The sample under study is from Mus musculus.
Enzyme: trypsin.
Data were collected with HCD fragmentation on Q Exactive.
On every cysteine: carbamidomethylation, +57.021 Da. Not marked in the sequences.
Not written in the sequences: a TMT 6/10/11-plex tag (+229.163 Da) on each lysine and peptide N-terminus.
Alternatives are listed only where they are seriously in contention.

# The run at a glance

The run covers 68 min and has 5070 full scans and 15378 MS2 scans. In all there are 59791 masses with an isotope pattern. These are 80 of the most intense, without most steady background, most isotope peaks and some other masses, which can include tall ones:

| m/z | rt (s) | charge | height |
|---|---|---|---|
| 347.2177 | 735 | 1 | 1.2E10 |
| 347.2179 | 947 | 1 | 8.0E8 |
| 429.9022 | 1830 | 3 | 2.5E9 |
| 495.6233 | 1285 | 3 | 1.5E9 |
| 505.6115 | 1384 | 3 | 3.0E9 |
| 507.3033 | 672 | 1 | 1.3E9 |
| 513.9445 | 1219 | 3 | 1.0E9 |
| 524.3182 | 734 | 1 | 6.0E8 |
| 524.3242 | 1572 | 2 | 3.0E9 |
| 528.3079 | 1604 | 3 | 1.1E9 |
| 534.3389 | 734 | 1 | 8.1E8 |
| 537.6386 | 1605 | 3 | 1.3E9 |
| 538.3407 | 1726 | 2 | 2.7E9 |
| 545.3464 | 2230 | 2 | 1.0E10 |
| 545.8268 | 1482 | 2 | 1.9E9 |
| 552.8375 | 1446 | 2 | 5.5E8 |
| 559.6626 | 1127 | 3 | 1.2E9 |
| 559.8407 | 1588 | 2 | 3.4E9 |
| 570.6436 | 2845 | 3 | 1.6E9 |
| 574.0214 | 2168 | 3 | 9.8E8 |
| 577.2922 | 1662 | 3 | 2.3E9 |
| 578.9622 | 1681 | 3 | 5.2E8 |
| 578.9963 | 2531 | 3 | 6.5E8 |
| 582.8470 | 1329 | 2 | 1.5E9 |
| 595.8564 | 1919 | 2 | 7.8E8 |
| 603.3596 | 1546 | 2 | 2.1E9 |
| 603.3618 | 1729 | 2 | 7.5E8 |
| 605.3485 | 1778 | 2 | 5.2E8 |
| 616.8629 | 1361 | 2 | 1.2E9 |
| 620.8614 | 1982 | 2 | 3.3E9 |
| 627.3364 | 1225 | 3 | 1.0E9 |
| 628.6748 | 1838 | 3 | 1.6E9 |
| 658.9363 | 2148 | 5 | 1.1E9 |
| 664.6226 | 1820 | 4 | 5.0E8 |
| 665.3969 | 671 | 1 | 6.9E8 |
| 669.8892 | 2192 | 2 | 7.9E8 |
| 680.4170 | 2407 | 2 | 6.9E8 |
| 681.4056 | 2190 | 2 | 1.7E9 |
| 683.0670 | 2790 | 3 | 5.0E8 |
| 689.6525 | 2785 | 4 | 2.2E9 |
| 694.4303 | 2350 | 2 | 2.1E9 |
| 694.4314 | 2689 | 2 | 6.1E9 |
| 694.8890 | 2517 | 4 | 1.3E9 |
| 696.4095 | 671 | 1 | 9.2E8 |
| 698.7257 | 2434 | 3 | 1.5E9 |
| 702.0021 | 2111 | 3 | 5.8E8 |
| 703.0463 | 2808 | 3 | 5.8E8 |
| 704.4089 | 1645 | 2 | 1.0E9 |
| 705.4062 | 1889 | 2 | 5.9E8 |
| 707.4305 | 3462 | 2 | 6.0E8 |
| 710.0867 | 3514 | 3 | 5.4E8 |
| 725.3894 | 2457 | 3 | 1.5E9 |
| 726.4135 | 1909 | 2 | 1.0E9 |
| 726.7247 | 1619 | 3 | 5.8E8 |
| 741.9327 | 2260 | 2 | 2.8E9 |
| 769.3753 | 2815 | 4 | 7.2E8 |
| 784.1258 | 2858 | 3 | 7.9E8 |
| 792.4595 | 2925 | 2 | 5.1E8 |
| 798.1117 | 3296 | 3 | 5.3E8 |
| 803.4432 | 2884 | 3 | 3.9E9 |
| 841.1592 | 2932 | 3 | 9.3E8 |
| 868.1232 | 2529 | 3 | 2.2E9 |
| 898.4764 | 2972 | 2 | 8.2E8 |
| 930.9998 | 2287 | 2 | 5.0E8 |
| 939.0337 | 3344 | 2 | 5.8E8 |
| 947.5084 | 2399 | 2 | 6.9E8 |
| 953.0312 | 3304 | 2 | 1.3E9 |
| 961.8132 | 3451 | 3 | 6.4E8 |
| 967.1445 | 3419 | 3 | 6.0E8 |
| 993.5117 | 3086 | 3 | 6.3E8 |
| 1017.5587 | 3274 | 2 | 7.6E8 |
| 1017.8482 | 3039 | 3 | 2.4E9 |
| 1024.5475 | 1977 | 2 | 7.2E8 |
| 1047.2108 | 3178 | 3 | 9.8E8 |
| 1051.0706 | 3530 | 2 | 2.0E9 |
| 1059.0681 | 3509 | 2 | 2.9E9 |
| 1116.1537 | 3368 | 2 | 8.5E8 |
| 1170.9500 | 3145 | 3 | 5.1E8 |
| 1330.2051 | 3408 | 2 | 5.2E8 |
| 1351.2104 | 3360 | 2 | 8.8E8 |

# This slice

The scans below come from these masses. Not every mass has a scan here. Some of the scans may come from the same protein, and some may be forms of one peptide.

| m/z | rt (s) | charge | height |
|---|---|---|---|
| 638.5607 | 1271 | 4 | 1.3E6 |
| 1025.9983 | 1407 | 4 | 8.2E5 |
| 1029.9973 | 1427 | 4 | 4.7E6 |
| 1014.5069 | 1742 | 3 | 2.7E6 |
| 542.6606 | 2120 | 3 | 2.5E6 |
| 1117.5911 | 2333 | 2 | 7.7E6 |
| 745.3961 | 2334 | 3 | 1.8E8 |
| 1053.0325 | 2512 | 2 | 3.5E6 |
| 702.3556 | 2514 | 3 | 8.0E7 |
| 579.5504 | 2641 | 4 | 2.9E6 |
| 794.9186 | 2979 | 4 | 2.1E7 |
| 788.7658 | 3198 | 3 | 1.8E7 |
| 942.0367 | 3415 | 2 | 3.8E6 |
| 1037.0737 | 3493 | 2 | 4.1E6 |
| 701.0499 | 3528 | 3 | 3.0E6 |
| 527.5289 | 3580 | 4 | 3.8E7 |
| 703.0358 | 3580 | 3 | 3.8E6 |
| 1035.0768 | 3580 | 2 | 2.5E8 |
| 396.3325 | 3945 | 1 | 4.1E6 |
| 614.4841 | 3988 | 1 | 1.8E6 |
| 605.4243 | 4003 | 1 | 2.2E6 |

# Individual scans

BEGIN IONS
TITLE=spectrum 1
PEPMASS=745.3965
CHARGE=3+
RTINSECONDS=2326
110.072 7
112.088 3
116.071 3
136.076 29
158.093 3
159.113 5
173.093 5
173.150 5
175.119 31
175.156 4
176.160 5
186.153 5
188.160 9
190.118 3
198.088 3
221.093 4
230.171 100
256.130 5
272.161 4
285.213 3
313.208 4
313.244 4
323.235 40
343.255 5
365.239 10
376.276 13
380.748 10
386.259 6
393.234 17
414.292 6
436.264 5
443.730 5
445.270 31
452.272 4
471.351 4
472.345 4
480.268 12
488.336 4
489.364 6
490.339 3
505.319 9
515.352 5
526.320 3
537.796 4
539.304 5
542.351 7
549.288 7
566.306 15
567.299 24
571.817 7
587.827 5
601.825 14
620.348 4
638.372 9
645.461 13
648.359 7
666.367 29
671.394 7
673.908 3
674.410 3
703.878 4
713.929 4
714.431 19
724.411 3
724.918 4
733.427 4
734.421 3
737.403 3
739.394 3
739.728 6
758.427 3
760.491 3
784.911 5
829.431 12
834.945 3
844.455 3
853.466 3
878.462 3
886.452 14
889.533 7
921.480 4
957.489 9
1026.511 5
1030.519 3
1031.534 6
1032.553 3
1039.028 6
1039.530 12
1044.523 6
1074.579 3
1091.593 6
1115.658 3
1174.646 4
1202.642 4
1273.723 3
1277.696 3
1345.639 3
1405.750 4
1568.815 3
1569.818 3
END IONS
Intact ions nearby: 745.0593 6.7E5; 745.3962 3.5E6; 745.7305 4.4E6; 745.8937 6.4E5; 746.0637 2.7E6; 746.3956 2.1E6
First choice: YSSVYGASVSDEDLKR
Est. probability: 99%
Protein: MICOS complex subunit Mic19 (Chchd3, Q9CRB9)
Peak annotations: 112.088 (immonium R-NH3), 136.076 (immonium Y), 158.093 (y1-NH3), 175.119 (y1), 221.093 (int(YG)), 230.171 (cleaved tag), 323.235 (y3++), 365.239 (a1), 380.748 (y4++), 393.234 (b1), 436.264 (y5-H2O++), 445.270 (y5++), 452.272 (a2), 471.351 (int(LK)), 480.268 (b2), 515.352 (y2-NH3), 539.304 (a3), 549.288 (b3-H2O), 567.299 (b3), 638.372 (a4), 645.461 (y3), 648.359 (b4-H2O), 666.367 (b4), 739.394 (prec-H2O+++), 739.728 (prec-NH3+++), 760.491 (y4), 784.911 (y12++), 829.431 (b5), 886.452 (b6), 889.533 (y5), 921.480 (y15++), 957.489 (b7), 1026.511 (b8-H2O), 1044.523 (b8), 1091.593 (y7), 1277.696 (y9), 1345.639 (b11), 1405.750 (y11), 1568.815 (y12), 1569.818 (y12 isotope)

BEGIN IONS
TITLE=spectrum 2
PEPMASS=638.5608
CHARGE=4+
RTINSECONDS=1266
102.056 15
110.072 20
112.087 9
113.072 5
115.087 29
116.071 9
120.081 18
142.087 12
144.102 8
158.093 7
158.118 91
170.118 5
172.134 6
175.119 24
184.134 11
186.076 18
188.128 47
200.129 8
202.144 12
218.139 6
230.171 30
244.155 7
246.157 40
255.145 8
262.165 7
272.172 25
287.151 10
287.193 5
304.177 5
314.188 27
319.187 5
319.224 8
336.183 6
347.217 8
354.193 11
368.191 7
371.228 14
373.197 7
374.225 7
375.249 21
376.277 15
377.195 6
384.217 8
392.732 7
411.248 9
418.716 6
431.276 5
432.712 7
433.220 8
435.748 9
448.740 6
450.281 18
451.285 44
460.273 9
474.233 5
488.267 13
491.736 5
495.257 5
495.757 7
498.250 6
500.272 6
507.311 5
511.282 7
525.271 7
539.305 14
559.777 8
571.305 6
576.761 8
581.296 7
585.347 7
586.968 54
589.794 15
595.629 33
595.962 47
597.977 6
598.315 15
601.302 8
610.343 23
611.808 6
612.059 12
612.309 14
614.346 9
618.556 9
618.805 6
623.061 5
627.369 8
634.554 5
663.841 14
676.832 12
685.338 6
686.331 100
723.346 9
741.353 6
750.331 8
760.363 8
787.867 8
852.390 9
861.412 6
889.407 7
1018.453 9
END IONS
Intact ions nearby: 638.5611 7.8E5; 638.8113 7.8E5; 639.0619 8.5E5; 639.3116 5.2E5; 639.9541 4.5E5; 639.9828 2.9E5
First choice: GSNM(ox)DFREPTEEER(cit)AQRPR
Est. probability: 80%
Not ruled out: other (20%)
Protein: Eukaryotic translation initiation factor 4H (Eif4h, Q9WUK2), if the peptide is right
Peak annotations: 102.056 (immonium E), 112.087 (immonium R-NH3), 120.081 (immonium F), 158.093 (y1-NH3), 175.119 (y1), 230.171 (cleaved tag), 255.145 (y2-NH3), 272.172 (y2), 287.193 (b1), 314.188 (y5++), 374.225 (b2), 384.217 (y6-NH3++), 392.732 (y6++), 411.248 (y3-NH3), 448.740 (y7-NH3++), 460.273 (a3), 488.267 (b3), 539.305 (y4-NH3), 571.305 (b4-CH4SO), 601.302 (y14+++), 610.343 (y5-NH3), 627.369 (y5), 676.832 (y11-NH3++), 685.338 (y11++), 686.331 (b5-CH4SO), 741.353 (y12-NH3++), 750.331 (b5)

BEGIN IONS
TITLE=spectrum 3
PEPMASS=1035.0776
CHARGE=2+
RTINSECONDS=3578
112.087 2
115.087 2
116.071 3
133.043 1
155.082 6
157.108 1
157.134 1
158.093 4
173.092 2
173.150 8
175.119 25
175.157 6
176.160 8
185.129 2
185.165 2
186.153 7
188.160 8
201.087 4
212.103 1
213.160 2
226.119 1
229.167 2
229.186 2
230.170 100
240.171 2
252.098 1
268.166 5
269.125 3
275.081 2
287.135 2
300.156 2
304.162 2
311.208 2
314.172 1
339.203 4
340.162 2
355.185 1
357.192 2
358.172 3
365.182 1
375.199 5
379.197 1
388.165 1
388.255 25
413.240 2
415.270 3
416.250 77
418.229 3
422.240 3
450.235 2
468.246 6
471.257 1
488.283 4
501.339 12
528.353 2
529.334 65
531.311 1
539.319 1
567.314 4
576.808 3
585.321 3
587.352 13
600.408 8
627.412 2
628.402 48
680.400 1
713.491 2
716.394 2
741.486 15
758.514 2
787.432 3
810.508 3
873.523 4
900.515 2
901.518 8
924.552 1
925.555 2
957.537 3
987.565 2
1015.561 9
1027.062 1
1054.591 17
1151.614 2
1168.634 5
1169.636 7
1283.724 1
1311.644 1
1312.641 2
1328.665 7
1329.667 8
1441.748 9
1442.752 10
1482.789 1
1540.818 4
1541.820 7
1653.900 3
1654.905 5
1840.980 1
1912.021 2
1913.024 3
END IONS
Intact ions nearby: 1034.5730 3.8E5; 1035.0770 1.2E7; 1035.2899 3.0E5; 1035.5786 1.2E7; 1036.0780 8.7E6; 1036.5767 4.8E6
First choice: WLVLCNPGLAEVIAER
Est. probability: 99%
Protein: Glycogen phosphorylase, muscle form (Pygm, Q9WUB3)
Peak annotations: 112.087 (immonium R-NH3), 133.043 (immonium C(cam)), 155.082 (int(PG)), 157.108 (y1-H2O), 157.134 (int(LA-CO)), 158.093 (y1-NH3), 173.092 (int(AE-CO)), 175.119 (y1), 185.129 (int(LA)), 185.165 (int(LV-CO)), 201.087 (int(AE)), 212.103 (int(NP)), 213.160 (int(LV)), 230.170 (cleaved tag), 268.166 (int(PGL)), 269.125 (int(NPG)), 275.081 (int(CN)), 287.135 (y2-NH3), 300.156 (int(AEV)), 304.162 (y2), 314.172 (int(LAE)), 339.203 (int(PGLA)), 357.192 (y3-H2O), 358.172 (y3-NH3), 375.199 (y3), 388.165 (int(LCN)), 388.255 (a1), 413.240 (int(LAEV)), 416.250 (b1), 468.246 (int(PGLAE)), 471.257 (y4-NH3), 488.283 (y4), 501.339 (a2), 529.334 (b2), 567.314 (int(PGLAEV)), 587.352 (y5), 600.408 (a3), 628.402 (b3), 713.491 (a4), 716.394 (y6), 741.486 (b4), 787.432 (y7), 873.523 (a5), 900.515 (y8), 901.518 (b5), 957.537 (y9), 987.565 (a6), 1015.561 (b6), 1054.591 (y10), 1168.634 (y11), 1169.636 (b8), 1311.644 (y12-NH3), 1312.641 (y12-NH3 isotope), 1328.665 (y12), 1329.667 (y12 isotope), 1441.748 (y13), 1442.752 (y13 isotope), 1482.789 (b11), 1540.818 (y14), 1541.820 (y14 isotope), 1653.900 (y15), 1654.905 (y15 isotope)

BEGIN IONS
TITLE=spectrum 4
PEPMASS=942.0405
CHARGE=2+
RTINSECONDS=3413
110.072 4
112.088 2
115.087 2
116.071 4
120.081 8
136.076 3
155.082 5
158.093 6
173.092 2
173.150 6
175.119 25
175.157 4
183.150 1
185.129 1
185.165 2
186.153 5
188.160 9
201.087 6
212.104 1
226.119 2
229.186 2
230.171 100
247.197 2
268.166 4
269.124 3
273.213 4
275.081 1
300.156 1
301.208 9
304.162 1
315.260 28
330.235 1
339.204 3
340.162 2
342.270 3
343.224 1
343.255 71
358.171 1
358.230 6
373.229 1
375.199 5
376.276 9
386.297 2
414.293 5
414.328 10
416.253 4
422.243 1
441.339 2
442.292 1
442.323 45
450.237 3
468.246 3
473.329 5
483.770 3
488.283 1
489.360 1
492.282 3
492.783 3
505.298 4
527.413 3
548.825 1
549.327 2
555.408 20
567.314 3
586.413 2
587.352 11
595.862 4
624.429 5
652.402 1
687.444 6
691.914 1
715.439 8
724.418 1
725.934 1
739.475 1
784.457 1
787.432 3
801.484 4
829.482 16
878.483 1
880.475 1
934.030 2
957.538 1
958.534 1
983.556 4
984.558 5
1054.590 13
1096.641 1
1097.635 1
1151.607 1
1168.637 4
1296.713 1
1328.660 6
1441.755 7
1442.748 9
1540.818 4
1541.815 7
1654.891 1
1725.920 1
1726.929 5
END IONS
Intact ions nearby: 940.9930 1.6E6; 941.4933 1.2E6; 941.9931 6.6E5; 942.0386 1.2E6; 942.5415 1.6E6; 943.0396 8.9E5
Against scan 3, this peptide measures about 186.07 Da lighter. The peaks in common include scan 3's y5, y7, y9, y10, y11, y12, y13 and y14. Moved by the same mass: scan 3's b2 to 343.255 (b1 here), b3 to 442.323 (b2 here), b4 to 555.408 (b3 here), b5 to 715.439 (b4 here), b6 to 829.482 (b5 here).
First choice: LVLCNPGLAEVIAER
Est. probability: 99%
Protein: Glycogen phosphorylase, muscle form (Pygm, Q9WUB3)
Peak annotations: 112.088 (immonium R-NH3), 155.082 (int(PG)), 158.093 (y1-NH3), 173.092 (int(AE-CO)), 175.119 (y1), 185.129 (int(LA)), 201.087 (int(AE)), 212.104 (int(NP)), 230.171 (cleaved tag), 268.166 (int(PGL)), 269.124 (int(NPG)), 275.081 (int(CN)), 300.156 (int(AEV)), 304.162 (y2), 315.260 (a1), 339.204 (int(PGLA)), 343.255 (b1), 358.171 (y3-NH3), 375.199 (y3), 414.328 (a2), 442.323 (b2), 468.246 (int(PGLAE)), 488.283 (y4), 527.413 (a3), 555.408 (b3), 567.314 (int(PGLAEV)), 587.352 (y5), 687.444 (a4), 715.439 (b4), 787.432 (y7), 801.484 (a5), 829.482 (b5), 957.538 (y9), 958.534 (y9 isotope), 983.556 (b7), 984.558 (b7 isotope), 1054.590 (y10), 1096.641 (b8), 1151.607 (y11-NH3), 1168.637 (y11), 1296.713 (b10), 1328.660 (y12), 1441.755 (y13), 1442.748 (y13 isotope), 1540.818 (y14), 1541.815 (y14 isotope)

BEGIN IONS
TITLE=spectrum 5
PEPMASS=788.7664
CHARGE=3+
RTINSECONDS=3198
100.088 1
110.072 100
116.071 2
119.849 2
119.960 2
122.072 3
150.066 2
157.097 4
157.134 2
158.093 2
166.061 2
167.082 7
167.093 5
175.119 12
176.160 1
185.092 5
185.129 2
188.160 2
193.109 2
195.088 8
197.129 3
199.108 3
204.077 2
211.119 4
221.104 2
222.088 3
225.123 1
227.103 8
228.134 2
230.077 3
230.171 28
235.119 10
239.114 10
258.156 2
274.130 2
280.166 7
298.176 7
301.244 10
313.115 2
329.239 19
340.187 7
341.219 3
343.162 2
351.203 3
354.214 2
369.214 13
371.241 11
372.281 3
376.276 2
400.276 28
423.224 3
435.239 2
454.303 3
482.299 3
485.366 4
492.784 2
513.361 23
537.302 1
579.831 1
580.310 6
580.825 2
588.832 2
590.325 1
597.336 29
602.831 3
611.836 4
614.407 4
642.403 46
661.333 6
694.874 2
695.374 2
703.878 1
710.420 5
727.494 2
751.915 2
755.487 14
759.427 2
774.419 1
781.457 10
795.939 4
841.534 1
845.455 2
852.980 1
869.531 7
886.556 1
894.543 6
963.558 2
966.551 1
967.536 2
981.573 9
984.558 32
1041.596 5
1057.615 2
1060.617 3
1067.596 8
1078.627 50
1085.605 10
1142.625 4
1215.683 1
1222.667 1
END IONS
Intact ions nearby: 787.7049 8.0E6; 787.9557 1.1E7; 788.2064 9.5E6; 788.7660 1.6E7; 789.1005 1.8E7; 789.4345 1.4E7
First choice: VAIQ(deam)LNDTHPSLAIPELM(ox)R
Est. probability: 98%
Protein: Glycogen phosphorylase, muscle form (Pygm, Q9WUB3)
Peak annotations: 110.072 (immonium H), 157.097 (int(PS-CO)), 157.134 (int(AI-CO)), 158.093 (y1-NH3), 167.082 (int(PS-H2O)), 175.119 (y1), 185.092 (int(PS)), 185.129 (int(AI)), 199.108 (int(PE-CO)), 211.119 (int(TH-CO)), 221.104 (int(TH-H2O)), 227.103 (int(PE)), 228.134 (int(LN)), 230.077 (int(ND)), 230.171 (cleaved tag), 235.119 (int(HP)), 239.114 (int(TH)), 258.156 (y2-CH4SO), 274.130 (y4-NH3++), 280.166 (int(PSL-H2O)), 298.176 (int(PSL)), 301.244 (a1), 329.239 (b1), 340.187 (int(IPE)), 343.162 (int(LND)), 369.214 (int(PSLA)), 371.241 (y3-CH4SO), 372.281 (a2), 400.276 (b2), 435.239 (y3), 482.299 (int(PSLAI)), 485.366 (a3), 513.361 (b3), 597.336 (y5-CH4SO), 602.831 (b9-H2O++), 611.836 (b9++), 614.407 (a4), 642.403 (b4), 661.333 (y5), 694.874 (b11-H2O++), 695.374 (b11-H2O++ isotope), 703.878 (b11++), 710.420 (y6-CH4SO), 727.494 (a5), 755.487 (b5), 774.419 (y6), 781.457 (y7-CH4SO), 795.939 (b13++), 841.534 (a6), 845.455 (y7), 869.531 (b6), 894.543 (y8-CH4SO), 966.551 (b7-H2O), 967.536 (b7-NH3), 981.573 (y9-CH4SO), 984.558 (b7), 1057.615 (a8), 1067.596 (b8-H2O), 1078.627 (y10-CH4SO), 1085.605 (b8), 1142.625 (y10), 1215.683 (y11-CH4SO), 1222.667 (b9)

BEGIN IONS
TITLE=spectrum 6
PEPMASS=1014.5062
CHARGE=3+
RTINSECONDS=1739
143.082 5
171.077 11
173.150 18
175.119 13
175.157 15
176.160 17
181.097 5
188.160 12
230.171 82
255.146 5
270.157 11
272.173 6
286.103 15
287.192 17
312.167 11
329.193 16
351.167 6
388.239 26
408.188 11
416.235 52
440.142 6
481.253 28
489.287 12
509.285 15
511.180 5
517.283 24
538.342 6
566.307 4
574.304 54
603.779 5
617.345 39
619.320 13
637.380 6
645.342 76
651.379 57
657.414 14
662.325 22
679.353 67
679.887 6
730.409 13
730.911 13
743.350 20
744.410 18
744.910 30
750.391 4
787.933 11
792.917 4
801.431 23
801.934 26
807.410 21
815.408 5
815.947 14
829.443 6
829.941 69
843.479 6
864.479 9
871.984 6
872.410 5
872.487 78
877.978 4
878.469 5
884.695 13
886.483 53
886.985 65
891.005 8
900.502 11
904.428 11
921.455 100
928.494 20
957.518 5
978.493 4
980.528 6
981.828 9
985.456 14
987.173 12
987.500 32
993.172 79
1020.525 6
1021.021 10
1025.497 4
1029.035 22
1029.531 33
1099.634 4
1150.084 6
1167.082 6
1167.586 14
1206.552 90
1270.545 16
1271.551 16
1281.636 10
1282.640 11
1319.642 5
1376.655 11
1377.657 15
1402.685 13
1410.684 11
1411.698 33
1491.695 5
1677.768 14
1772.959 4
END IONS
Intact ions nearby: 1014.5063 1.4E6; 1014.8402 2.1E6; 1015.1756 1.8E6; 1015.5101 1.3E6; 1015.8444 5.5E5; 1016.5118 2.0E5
First choice: none found

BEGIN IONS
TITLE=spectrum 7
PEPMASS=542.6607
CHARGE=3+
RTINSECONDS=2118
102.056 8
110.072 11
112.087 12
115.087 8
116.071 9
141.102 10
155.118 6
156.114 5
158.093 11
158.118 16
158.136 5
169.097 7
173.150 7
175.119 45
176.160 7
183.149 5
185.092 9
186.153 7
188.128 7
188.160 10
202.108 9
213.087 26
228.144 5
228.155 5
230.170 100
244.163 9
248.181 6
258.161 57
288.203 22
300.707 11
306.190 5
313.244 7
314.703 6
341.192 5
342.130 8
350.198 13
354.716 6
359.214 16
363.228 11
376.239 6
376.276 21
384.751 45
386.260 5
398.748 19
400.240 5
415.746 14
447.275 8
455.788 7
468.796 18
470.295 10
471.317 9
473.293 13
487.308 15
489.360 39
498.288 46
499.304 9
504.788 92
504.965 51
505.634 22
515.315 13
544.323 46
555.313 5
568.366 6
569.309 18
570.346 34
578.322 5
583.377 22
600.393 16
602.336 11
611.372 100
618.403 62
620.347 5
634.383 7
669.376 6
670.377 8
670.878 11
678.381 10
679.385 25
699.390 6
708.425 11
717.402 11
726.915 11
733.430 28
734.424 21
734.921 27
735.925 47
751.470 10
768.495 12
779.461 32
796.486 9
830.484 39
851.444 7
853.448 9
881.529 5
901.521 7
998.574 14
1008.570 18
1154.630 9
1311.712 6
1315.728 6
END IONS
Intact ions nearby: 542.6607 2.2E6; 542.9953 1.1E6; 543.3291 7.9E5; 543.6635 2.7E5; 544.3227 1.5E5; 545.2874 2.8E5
First choice: Q(deam)RLPAPDEKI
Est. probability: 99%
Protein: Glycogen phosphorylase, muscle form (Pygm, Q9WUB3)
Peak annotations: 102.056 (immonium E), 112.087 (immonium R-NH3), 230.170 (cleaved tag), 258.161 (b2++), 306.190 (b3-NH3++), 314.703 (b3++), 342.130 (int(PDE)), 354.716 (b4-NH3++), 359.214 (b1), 363.228 (b4++), 398.748 (b5++), 415.746 (y5++), 447.275 (b6++), 489.360 (y2), 498.288 (b2-NH3), 504.788 (b7++), 515.315 (b2), 569.309 (b8++), 600.393 (y3-H2O), 602.336 (int(DEK)), 611.372 (b3-NH3), 618.403 (y3), 634.383 (y9++), 699.390 (int(PDEK)), 708.425 (b4-NH3), 733.430 (y4), 768.495 (a5), 779.461 (b5-NH3), 796.486 (b5), 830.484 (y5), 901.521 (y6), 998.574 (y7), 1008.570 (b7)

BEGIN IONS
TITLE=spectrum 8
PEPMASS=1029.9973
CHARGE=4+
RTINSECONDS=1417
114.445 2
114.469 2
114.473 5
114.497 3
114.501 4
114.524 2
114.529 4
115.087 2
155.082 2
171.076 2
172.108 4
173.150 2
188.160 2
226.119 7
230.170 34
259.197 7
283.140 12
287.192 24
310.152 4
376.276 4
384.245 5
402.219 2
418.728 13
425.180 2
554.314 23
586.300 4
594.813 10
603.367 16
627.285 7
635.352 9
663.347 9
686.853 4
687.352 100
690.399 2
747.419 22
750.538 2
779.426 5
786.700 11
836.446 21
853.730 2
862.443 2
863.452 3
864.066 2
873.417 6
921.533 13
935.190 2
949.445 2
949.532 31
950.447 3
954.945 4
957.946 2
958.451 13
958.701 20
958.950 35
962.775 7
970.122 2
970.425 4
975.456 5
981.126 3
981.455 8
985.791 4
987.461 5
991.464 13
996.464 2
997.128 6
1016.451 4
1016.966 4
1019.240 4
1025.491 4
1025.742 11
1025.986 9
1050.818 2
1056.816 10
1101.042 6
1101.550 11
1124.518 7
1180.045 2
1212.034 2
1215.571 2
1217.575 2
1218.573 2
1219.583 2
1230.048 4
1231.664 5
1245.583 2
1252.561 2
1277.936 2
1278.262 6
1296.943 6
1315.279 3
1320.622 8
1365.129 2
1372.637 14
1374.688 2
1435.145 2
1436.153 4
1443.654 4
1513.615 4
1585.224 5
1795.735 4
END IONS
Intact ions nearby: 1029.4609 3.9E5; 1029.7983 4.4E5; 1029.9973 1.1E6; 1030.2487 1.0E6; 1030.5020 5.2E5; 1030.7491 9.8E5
First choice: GPP(ox)GPQGLPGQP(ox)GTAGEP(ox)GRDGNP(ox)GSDGQP(ox)GRDGSP(ox)GGK
Est. probability: 40%
Not ruled out: other (60%)
Protein: Collagen alpha-1(III) chain (Col3a1, P08121), if the peptide is right
Peak annotations: 155.082 (int(GP)), 171.076 (int(P(ox)G)), 226.119 (int(PQ)), 230.170 (cleaved tag), 259.197 (a1), 283.140 (int(GPQ)), 287.192 (b1), 376.276 (y1), 384.245 (b2), 554.314 (b4), 586.300 (y10-NH3++), 594.813 (y10++), 603.367 (y4), 687.352 (y12++), 690.399 (y5), 747.419 (y6), 779.426 (b6), 786.700 (y22+++), 836.446 (b7), 862.443 (y7), 873.417 (y16++), 921.533 (a8), 949.532 (b8), 958.451 (y38++++), 958.701 (y38++++ isotope), 958.950 (y18++), 962.775 (y28+++), 1025.491 (prec-H2O++++), 1025.742 (prec-NH3++++), 1025.986 (prec-NH3++++ isotope), 1056.816 (y31+++), 1101.042 (b21++), 1101.550 (b21++ isotope), 1231.664 (b11), 1372.637 (b27++), 1435.145 (y28-NH3++), 1443.654 (y28++)

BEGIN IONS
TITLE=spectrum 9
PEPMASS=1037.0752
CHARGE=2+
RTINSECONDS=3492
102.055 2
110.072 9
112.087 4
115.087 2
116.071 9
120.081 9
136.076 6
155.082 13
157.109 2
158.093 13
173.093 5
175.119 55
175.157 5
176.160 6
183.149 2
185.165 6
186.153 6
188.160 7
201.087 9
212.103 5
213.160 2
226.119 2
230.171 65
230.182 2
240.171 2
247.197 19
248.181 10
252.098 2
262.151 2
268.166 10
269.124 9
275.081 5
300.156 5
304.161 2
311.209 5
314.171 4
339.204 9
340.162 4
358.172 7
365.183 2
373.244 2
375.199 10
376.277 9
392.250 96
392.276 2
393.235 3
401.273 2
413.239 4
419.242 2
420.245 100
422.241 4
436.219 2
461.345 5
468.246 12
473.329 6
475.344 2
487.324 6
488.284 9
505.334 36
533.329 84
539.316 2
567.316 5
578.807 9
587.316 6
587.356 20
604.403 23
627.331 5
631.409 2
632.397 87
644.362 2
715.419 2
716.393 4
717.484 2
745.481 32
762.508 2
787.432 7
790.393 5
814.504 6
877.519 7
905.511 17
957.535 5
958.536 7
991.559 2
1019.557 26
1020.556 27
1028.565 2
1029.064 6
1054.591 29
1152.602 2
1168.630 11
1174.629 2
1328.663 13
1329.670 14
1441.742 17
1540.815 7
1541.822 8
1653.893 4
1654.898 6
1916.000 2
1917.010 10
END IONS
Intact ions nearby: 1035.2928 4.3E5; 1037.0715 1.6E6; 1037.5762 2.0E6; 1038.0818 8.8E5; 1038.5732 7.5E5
Compared with scan 3, this peptide measures about 4.00 Da heavier. The peaks in common include scan 3's y7, y9, y10, y11, y12, y13, y14 and y15. Shifted by that mass: scan 3's b1 to 420.245, b2 to 533.329, b3 to 632.397, b4 to 745.481, b5 to 905.511.
First choice: W(kyn)LVLCNPGLAEVIAER
Est. probability: 90%
Protein: Glycogen phosphorylase, muscle form (Pygm, Q9WUB3)
Peak annotations: 102.055 (immonium E), 112.087 (immonium R-NH3), 155.082 (int(PG)), 157.109 (y1-H2O), 158.093 (y1-NH3), 173.093 (int(AE-CO)), 175.119 (y1), 185.165 (int(LV-CO)), 201.087 (int(AE)), 212.103 (int(NP)), 213.160 (int(LV)), 230.171 (cleaved tag), 268.166 (int(PGL)), 269.124 (int(NPG)), 275.081 (int(CN)), 300.156 (int(AEV)), 304.161 (y2), 314.171 (int(LAE)), 339.204 (int(PGLA)), 358.172 (y3-NH3), 375.199 (y3), 392.250 (a1), 413.239 (int(LAEV)), 420.245 (b1), 468.246 (int(PGLAE)), 488.284 (y4), 505.334 (a2), 533.329 (b2), 567.316 (int(PGLAEV)), 587.356 (y5), 604.403 (a3), 632.397 (b3), 716.393 (y6), 717.484 (a4), 745.481 (b4), 787.432 (y7), 877.519 (a5), 905.511 (b5), 957.535 (y9), 991.559 (a6), 1019.557 (b6), 1020.556 (b6 isotope), 1028.565 (prec-NH3++), 1054.591 (y10), 1168.630 (y11), 1328.663 (y12), 1329.670 (y12 isotope), 1441.742 (y13), 1540.815 (y14), 1541.822 (y14 isotope), 1653.893 (y15), 1654.898 (y15 isotope)

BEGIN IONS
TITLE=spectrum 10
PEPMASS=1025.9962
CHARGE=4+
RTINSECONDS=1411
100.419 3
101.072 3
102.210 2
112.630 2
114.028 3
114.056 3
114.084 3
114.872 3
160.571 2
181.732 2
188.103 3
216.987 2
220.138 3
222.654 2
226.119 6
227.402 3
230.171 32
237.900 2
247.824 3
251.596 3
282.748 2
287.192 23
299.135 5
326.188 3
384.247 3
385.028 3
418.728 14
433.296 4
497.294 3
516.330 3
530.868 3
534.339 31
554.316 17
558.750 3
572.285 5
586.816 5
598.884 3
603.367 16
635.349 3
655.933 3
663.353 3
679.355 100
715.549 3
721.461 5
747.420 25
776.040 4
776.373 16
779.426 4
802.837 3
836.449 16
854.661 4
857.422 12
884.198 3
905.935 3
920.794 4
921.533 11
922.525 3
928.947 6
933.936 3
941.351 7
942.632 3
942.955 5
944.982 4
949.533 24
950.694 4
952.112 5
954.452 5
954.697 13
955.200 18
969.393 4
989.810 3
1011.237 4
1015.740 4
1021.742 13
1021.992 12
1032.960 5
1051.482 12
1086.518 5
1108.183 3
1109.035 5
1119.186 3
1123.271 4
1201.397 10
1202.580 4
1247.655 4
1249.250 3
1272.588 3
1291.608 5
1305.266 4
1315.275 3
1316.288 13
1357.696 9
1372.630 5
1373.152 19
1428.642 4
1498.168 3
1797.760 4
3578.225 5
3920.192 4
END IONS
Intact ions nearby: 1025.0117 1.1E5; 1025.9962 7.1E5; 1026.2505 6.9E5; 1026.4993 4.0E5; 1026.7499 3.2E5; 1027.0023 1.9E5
First choice: GPP(ox)GPQGLP(ox)GQP(ox)GTAGEP(ox)GRDGNPGSDGQPGRDGSP(ox)GGK
Est. probability: 40%
Not ruled out: other (60%)
Protein: Collagen alpha-1(III) chain (Col3a1, P08121), if the peptide is right
Peak annotations: 101.072 (immonium Q), 226.119 (int(PQ)), 230.171 (cleaved tag), 287.192 (b1), 299.135 (int(P(ox)GQ)), 384.247 (b2), 433.296 (y2), 497.294 (b3), 554.316 (b4), 586.816 (y10++), 603.367 (y4), 679.355 (y12++), 747.420 (y6), 776.040 (y22+++), 779.426 (b6), 836.449 (b7), 857.422 (y16++), 905.935 (y17-NH3++), 921.533 (a8), 942.955 (y18++), 949.533 (b8), 952.112 (y28+++), 954.452 (y38++++), 954.697 (y38++++ isotope), 1021.742 (prec-NH3++++), 1021.992 (prec-NH3++++ isotope), 1051.482 (y31+++), 1108.183 (y33+++), 1109.035 (b21++), 1247.655 (b11), 1357.696 (y12), 1372.630 (b27++)

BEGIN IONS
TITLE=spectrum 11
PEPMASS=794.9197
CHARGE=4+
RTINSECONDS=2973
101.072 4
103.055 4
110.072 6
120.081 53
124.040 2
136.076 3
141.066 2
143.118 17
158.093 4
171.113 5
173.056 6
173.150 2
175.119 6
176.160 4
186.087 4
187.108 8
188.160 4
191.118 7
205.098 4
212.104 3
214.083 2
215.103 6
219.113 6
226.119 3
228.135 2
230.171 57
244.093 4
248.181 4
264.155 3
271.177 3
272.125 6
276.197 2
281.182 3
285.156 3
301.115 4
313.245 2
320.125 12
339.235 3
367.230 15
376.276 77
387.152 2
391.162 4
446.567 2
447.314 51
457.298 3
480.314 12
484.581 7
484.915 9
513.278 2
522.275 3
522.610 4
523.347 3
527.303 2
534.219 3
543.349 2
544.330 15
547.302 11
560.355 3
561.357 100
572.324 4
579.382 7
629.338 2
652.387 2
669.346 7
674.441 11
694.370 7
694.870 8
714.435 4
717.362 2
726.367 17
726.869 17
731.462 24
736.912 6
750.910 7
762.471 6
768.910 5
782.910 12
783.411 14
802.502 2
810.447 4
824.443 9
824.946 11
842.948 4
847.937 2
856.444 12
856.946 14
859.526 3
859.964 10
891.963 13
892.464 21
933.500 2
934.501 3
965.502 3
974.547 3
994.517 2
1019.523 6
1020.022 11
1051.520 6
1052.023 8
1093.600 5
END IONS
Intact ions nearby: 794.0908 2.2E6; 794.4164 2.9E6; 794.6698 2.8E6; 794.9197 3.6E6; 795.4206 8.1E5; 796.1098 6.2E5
First choice: HLVGGERDPM(ox)NLFAFGDVDGAGINAK selected as M+2
Est. probability: 90%
Not ruled out: HLVGGERDP(ox)MNLFAFGDVDGAGINAK selected as M+2 (10%)
The doubt is over which residue is modified.
Protein: NHL repeat-containing protein 2 (Nhlrc2, Q8BZW8)
Peak annotations, taking the likeliest candidate: 110.072 (immonium H), 120.081 (immonium F), 143.118 (int(GI-CO)), 158.093 (int(NA-CO)), 171.113 (int(GI)), 173.056 (int(GD)), 186.087 (int(NA)), 187.108 (int(DV-CO)), 191.118 (int(FA-CO)), 205.098 (int(FG)), 215.103 (int(DV)), 219.113 (int(FA)), 228.135 (int(NL)), 230.171 (cleaved tag), 244.093 (int(GGE)), 272.125 (int(GDV)), 281.182 (y3++), 285.156 (int(GIN)), 301.115 (int(DGAG)), 320.125 (int(FGD)), 339.235 (a1), 367.230 (b1), 376.276 (y1), 387.152 (int(GDVD)), 391.162 (int(AFGD)), 446.567 (b10+++), 447.314 (y2), 480.314 (b2), 484.581 (b11+++), 484.915 (b11+++ isotope), 522.275 (b12+++), 522.610 (b12+++ isotope), 543.349 (y3-H2O), 544.330 (y3-NH3), 547.302 (b8++), 561.357 (y3), 579.382 (b3), 669.346 (b10++), 674.441 (y4), 714.435 (y5-NH3), 717.362 (b11-H2O++), 726.367 (b11++), 726.869 (b11++ isotope), 731.462 (y5), 782.910 (b12++), 783.411 (b12++ isotope), 802.502 (y6), 847.937 (b13-NH3++), 856.444 (b13++), 856.946 (b13++ isotope), 859.526 (y7), 891.963 (b14++), 892.464 (b14++ isotope), 965.502 (b15++), 974.547 (y8), 1051.520 (b17++), 1052.023 (b17++ isotope), 1093.600 (b8)

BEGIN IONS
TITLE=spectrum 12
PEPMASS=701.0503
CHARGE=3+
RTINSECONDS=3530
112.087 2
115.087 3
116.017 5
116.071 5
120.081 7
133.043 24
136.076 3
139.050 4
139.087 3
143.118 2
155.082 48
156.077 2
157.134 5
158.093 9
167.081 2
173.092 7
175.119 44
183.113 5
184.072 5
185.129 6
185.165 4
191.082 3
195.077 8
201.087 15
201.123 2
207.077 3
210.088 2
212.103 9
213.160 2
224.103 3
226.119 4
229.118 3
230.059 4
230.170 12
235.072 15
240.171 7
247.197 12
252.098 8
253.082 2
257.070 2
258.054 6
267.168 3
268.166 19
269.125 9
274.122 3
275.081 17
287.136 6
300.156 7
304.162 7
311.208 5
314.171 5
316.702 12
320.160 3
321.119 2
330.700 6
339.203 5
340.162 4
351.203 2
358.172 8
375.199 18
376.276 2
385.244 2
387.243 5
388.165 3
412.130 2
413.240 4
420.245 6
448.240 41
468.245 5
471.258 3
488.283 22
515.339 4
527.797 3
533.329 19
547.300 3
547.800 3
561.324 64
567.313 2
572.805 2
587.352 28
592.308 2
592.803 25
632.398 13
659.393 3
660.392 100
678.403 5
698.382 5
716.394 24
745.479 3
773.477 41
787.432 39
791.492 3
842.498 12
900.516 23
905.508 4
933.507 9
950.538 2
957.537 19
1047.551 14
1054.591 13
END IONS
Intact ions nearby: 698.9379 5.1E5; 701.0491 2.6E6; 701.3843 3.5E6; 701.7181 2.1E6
Relative to scan 3, the neutral mass is about 31.99 Da heavier. Shared peaks include that scan's y3, y4, y5, y6, y7, y8, y9 and y10. Shifted by that mass: scan 3's b1 to 448.240, b2 to 561.324, b3 to 660.392, b4 to 773.477, b5 to 933.507.
First choice: W(diox)LVLCNPGLAEVIAER
Est. probability: 90%
Protein: Glycogen phosphorylase, muscle form (Pygm, Q9WUB3)
Peak annotations: 112.087 (immonium R-NH3), 133.043 (immonium C(cam)), 155.082 (int(PG)), 157.134 (int(LA-CO)), 158.093 (y1-NH3), 173.092 (int(AE-CO)), 175.119 (y1), 185.129 (int(LA)), 185.165 (int(LV-CO)), 201.087 (int(AE)), 201.123 (int(EV-CO)), 212.103 (int(NP)), 213.160 (int(LV)), 229.118 (int(EV)), 230.170 (cleaved tag), 268.166 (int(PGL)), 269.125 (int(NPG)), 274.122 (int(LC)), 275.081 (int(CN)), 287.136 (y2-NH3), 300.156 (int(AEV)), 304.162 (y2), 314.171 (int(LAE)), 339.203 (int(PGLA)), 358.172 (y3-NH3), 375.199 (y3), 388.165 (int(LCN)), 413.240 (int(LAEV)), 420.245 (a1), 448.240 (b1), 468.245 (int(PGLAE)), 471.258 (y4-NH3), 488.283 (y4), 527.797 (y10++), 533.329 (a2), 561.324 (b2), 567.313 (int(PGLAEV)), 587.352 (y5), 632.398 (a3), 660.392 (b3), 698.382 (y6-H2O), 716.394 (y6), 745.479 (a4), 773.477 (b4), 787.432 (y7), 900.516 (y8), 905.508 (a5), 933.507 (b5), 957.537 (y9), 1047.551 (b6), 1054.591 (y10)

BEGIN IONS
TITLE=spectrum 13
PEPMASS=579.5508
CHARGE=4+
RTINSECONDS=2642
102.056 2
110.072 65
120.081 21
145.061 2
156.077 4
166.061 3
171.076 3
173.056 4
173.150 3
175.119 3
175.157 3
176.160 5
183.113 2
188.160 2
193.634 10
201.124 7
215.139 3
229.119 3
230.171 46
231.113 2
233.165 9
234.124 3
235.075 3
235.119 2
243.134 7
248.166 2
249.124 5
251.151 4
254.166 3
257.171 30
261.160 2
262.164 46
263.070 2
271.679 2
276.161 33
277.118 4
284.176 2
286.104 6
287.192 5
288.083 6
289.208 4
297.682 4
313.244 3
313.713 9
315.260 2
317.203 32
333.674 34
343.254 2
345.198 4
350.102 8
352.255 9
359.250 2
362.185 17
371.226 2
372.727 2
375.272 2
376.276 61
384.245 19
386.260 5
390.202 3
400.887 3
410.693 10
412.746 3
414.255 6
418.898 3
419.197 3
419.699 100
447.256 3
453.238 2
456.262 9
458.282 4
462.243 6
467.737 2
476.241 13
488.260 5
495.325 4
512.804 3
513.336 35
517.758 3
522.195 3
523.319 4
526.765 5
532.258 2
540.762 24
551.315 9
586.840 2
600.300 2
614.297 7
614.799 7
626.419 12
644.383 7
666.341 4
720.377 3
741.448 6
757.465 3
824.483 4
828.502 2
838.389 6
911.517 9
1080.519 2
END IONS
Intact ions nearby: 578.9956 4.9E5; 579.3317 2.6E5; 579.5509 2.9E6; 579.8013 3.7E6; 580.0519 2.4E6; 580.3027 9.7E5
First choice: SPHDGDLEFISM(ox)DLHK
Est. probability: 99%
Protein: Serine/threonine-protein kinase VRK3 (Vrk3, Q8K3G5)
Peak annotations: 102.056 (immonium E), 110.072 (immonium H), 120.081 (immonium F), 145.061 (int(DG-CO)), 173.056 (int(DG)), 183.113 (int(IS-H2O)), 201.124 (int(IS)), 215.139 (int(LE-CO)), 229.119 (int(DL)), 230.171 (cleaved tag), 233.165 (int(FI-CO)), 235.075 (int(SM(ox))), 235.119 (int(PH)), 243.134 (int(LE)), 249.124 (int(EF-CO)), 251.151 (int(LH)), 257.171 (y2++), 261.160 (int(FI)), 263.070 (int(M(ox)D)), 276.161 (b3++), 277.118 (int(EF)), 288.083 (int(DGD)), 289.208 (a1), 313.713 (y3++), 317.203 (b1), 333.674 (b4++), 350.102 (int(SM(ox)D)), 359.250 (y1-NH3), 362.185 (b5++), 371.226 (y4++), 376.276 (y1), 386.260 (a2), 390.202 (int(LEF)), 410.693 (b6-H2O++), 414.255 (b2), 419.699 (b6++), 456.262 (y6-CH4SO++), 476.241 (b7++), 488.260 (y6++), 495.325 (y2-H2O), 513.336 (y2), 522.195 (int(PHDGD)), 523.319 (a3), 540.762 (b8++), 551.315 (b3), 614.297 (b9++), 614.799 (b9++ isotope), 626.419 (y3), 666.341 (b4), 741.448 (y4), 824.483 (y5-CH4SO), 838.389 (b6), 911.517 (y6-CH4SO), 1080.519 (b8)

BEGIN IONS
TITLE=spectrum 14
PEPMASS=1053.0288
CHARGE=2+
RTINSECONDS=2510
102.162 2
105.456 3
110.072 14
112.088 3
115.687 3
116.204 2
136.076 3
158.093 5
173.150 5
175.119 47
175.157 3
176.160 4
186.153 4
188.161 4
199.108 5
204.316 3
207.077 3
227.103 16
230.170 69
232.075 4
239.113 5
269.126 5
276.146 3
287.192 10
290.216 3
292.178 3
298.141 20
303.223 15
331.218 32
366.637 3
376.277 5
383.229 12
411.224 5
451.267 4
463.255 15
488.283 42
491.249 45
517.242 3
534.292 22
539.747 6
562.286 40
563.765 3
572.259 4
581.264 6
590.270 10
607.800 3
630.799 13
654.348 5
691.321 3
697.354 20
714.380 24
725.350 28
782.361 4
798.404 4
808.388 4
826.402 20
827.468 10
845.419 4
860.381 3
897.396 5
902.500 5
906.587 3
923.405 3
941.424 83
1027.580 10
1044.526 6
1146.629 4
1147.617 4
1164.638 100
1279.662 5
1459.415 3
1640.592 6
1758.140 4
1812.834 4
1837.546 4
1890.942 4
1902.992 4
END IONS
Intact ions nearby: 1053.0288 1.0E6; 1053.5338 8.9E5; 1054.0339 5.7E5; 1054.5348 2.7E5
First choice: TCAYTN(deam)HTVLPEALER
Est. probability: 99%
Protein: Glycogen phosphorylase, muscle form (Pygm, Q9WUB3) (or a close relative)
Peak annotations: 110.072 (immonium H), 112.088 (immonium R-NH3), 136.076 (immonium Y), 158.093 (y1-NH3), 175.119 (y1), 199.108 (int(PE-CO)), 227.103 (int(PE)), 230.170 (cleaved tag), 232.075 (int(CA)), 239.113 (int(HT)), 298.141 (int(PEA)), 303.223 (a1), 331.218 (b1), 411.224 (int(LPEA)), 451.267 (int(HTVL)), 463.255 (a2), 488.283 (y4), 491.249 (b2), 534.292 (a3), 562.286 (b3), 581.264 (b8-H2O++), 590.270 (b8++), 630.799 (b9-H2O++), 697.354 (y6-NH3), 714.380 (y6), 725.350 (b4), 798.404 (a5), 808.388 (b5-H2O), 826.402 (b5), 827.468 (y7), 941.424 (b6), 1027.580 (y9), 1044.526 (prec-NH3++), 1146.629 (y10-H2O), 1147.617 (y10-NH3), 1164.638 (y10), 1279.662 (y11)

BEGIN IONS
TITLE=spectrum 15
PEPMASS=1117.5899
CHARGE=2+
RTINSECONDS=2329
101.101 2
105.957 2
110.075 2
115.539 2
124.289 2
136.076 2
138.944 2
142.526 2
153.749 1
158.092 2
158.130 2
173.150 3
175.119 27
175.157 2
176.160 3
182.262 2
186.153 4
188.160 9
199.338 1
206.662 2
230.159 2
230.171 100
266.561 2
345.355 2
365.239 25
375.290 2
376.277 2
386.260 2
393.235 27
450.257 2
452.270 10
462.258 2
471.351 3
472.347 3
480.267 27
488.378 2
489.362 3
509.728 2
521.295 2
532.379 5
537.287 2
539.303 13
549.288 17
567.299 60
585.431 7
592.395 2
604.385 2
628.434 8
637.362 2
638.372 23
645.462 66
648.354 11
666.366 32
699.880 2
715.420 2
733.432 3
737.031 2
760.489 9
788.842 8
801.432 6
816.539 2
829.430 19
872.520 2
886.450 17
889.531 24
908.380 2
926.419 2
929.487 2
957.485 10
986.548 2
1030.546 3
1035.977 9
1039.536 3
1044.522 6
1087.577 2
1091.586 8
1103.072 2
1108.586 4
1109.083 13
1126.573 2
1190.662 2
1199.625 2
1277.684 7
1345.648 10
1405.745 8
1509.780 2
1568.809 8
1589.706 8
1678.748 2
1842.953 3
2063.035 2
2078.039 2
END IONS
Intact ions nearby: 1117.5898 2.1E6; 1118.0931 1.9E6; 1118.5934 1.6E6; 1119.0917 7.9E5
Same neutral mass as scan 1, in a different charge state and at about the same time. Recurring here: scan 1's y1, y3, y4, y5, y7, y9, y11 and y12.
First choice: YSSVYGASVSDEDLKR
Est. probability: 99%
Protein: MICOS complex subunit Mic19 (Chchd3, Q9CRB9)
Peak annotations: 136.076 (immonium Y), 158.092 (y1-NH3), 175.119 (y1), 230.171 (cleaved tag), 365.239 (a1), 393.235 (b1), 452.270 (a2), 462.258 (b2-H2O), 471.351 (int(LK)), 480.267 (b2), 532.379 (y2), 539.303 (a3), 549.288 (b3-H2O), 567.299 (b3), 628.434 (y3-NH3), 638.372 (a4), 645.462 (y3), 648.354 (b4-H2O), 666.366 (b4), 715.420 (int(EDLK)), 760.489 (y4), 801.432 (a5), 829.430 (b5), 886.450 (b6), 889.531 (y5), 929.487 (a7), 957.485 (b7), 986.548 (y6-H2O), 1030.546 (b15++), 1044.522 (b8), 1091.586 (y7), 1108.586 (prec-H2O++), 1109.083 (prec-NH3++), 1190.662 (y8), 1277.684 (y9), 1345.648 (b11), 1405.745 (y11), 1568.809 (y12), 1589.706 (b13)

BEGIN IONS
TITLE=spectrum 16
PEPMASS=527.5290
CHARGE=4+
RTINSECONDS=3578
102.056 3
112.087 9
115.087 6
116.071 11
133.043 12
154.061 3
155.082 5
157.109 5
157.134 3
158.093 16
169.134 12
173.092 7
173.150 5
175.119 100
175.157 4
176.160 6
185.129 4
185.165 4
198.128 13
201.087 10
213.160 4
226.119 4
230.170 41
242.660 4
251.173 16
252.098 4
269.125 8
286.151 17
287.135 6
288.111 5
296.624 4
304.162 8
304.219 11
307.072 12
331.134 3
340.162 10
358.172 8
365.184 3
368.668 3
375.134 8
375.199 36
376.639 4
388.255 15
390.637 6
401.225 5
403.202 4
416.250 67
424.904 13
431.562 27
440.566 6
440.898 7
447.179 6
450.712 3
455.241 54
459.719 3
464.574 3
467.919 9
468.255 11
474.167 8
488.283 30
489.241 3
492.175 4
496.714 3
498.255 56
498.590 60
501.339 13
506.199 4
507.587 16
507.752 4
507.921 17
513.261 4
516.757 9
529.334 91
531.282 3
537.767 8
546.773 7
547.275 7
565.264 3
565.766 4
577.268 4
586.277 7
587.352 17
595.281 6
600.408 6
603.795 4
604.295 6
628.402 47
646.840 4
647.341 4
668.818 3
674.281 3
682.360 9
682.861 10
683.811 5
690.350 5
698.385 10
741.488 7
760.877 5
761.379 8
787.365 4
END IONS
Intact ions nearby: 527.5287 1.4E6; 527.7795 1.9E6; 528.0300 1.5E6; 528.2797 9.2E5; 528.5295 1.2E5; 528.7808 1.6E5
Compared with scan 3, the neutral mass is about 37.95 Da heavier. Shared peaks include that scan's b2, b3, b4, y1, y2, y3, y4 and y5.
First choice: WLVLCNPGLAEVIAER, carrying a calcium ion in place of two protons (+37.947 Da) at an undetermined site
Est. probability: 90%
Protein: Glycogen phosphorylase, muscle form (Pygm, Q9WUB3)
Peak annotations: 102.056 (immonium E), 112.087 (immonium R-NH3), 133.043 (immonium C(cam)), 155.082 (int(PG)), 157.109 (y1-H2O), 157.134 (int(LA-CO)), 158.093 (y1-NH3), 173.092 (int(AE-CO)), 175.119 (y1), 185.129 (int(LA)), 185.165 (int(LV-CO)), 201.087 (int(AE)), 213.160 (int(LV)), 230.170 (cleaved tag), 269.125 (int(NPG)), 286.151 (y2-H2O), 287.135 (y2-NH3), 304.162 (y2), 358.172 (y3-NH3), 368.668 (y6-H2O++), 375.199 (y3), 388.255 (a1), 416.250 (b1), 488.283 (y4), 489.241 (y9-H2O++), 501.339 (a2), 529.334 (b2), 537.767 (y10-H2O++), 546.773 (y10++), 547.275 (y10++ isotope), 587.352 (y5), 595.281 (y11-NH3++), 600.408 (a3), 603.795 (y11++), 604.295 (y11++ isotope), 628.402 (b3), 683.811 (y12++), 741.488 (b4)

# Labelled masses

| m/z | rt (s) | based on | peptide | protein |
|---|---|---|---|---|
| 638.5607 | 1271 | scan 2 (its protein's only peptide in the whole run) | GSNM(ox)DFREPTEEER(cit)AQRPR (uncertain) | Eif4h, if the peptide is right (rests on one peptide) |
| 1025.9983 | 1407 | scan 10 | GPP(ox)GPQGLP(ox)GQP(ox)GTAGEP(ox)GRDGNPGSDGQPGRDGSP(ox)GGK (only a guess) | Col3a1, if the peptide is right |
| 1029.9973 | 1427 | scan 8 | GPP(ox)GPQGLPGQP(ox)GTAGEP(ox)GRDGNP(ox)GSDGQP(ox)GRDGSP(ox)GGK (only a guess) | Col3a1, if the peptide is right |
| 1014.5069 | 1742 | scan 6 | not assigned | - |
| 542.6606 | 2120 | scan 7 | Q(deam)RLPAPDEKI | Pygm |
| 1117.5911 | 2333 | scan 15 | YSSVYGASVSDEDLKR | Chchd3 |
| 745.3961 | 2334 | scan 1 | YSSVYGASVSDEDLKR | Chchd3 |
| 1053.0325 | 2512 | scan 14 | TCAYTN(deam)HTVLPEALER | Pygm (or a close relative) |
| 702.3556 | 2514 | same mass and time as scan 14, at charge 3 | TCAYTN(deam)HTVLPEALER | Pygm (or a close relative) |
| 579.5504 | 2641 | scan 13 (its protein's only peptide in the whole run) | SPHDGDLEFISM(ox)DLHK | Vrk3 (rests on one peptide) |
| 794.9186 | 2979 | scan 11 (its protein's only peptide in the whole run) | HLVGGERDPM(ox)NLFAFGDVDGAGINAK selected as M+2 (site uncertain) | Nhlrc2 (rests on one peptide) |
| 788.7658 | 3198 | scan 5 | VAIQ(deam)LNDTHPSLAIPELM(ox)R | Pygm |
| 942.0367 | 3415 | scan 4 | LVLCNPGLAEVIAER | Pygm |
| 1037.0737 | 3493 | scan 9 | W(kyn)LVLCNPGLAEVIAER | Pygm |
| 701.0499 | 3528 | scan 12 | W(diox)LVLCNPGLAEVIAER | Pygm |
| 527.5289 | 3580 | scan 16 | WLVLCNPGLAEVIAER with a calcium ion in place of two protons (+37.947 Da) (unlocalised) | Pygm |
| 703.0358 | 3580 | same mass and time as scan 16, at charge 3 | WLVLCNPGLAEVIAER, carrying a calcium ion in place of two protons (+37.947 Da) at an undetermined site | Pygm |
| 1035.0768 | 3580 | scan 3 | WLVLCNPGLAEVIAER | Pygm |
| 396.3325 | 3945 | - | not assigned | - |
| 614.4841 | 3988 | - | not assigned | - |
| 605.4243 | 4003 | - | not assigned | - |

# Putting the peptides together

- Scans 3, 4, 5, 7, 9, 12, 14 and 16: 5 peptides of Glycogen phosphorylase, muscle form (Pygm, Q9WUB3). These scans cover residues 334-352, 372-387, 492-507 and 833-842 of its 842 residues. 1 of the peptides could also come from a close relative.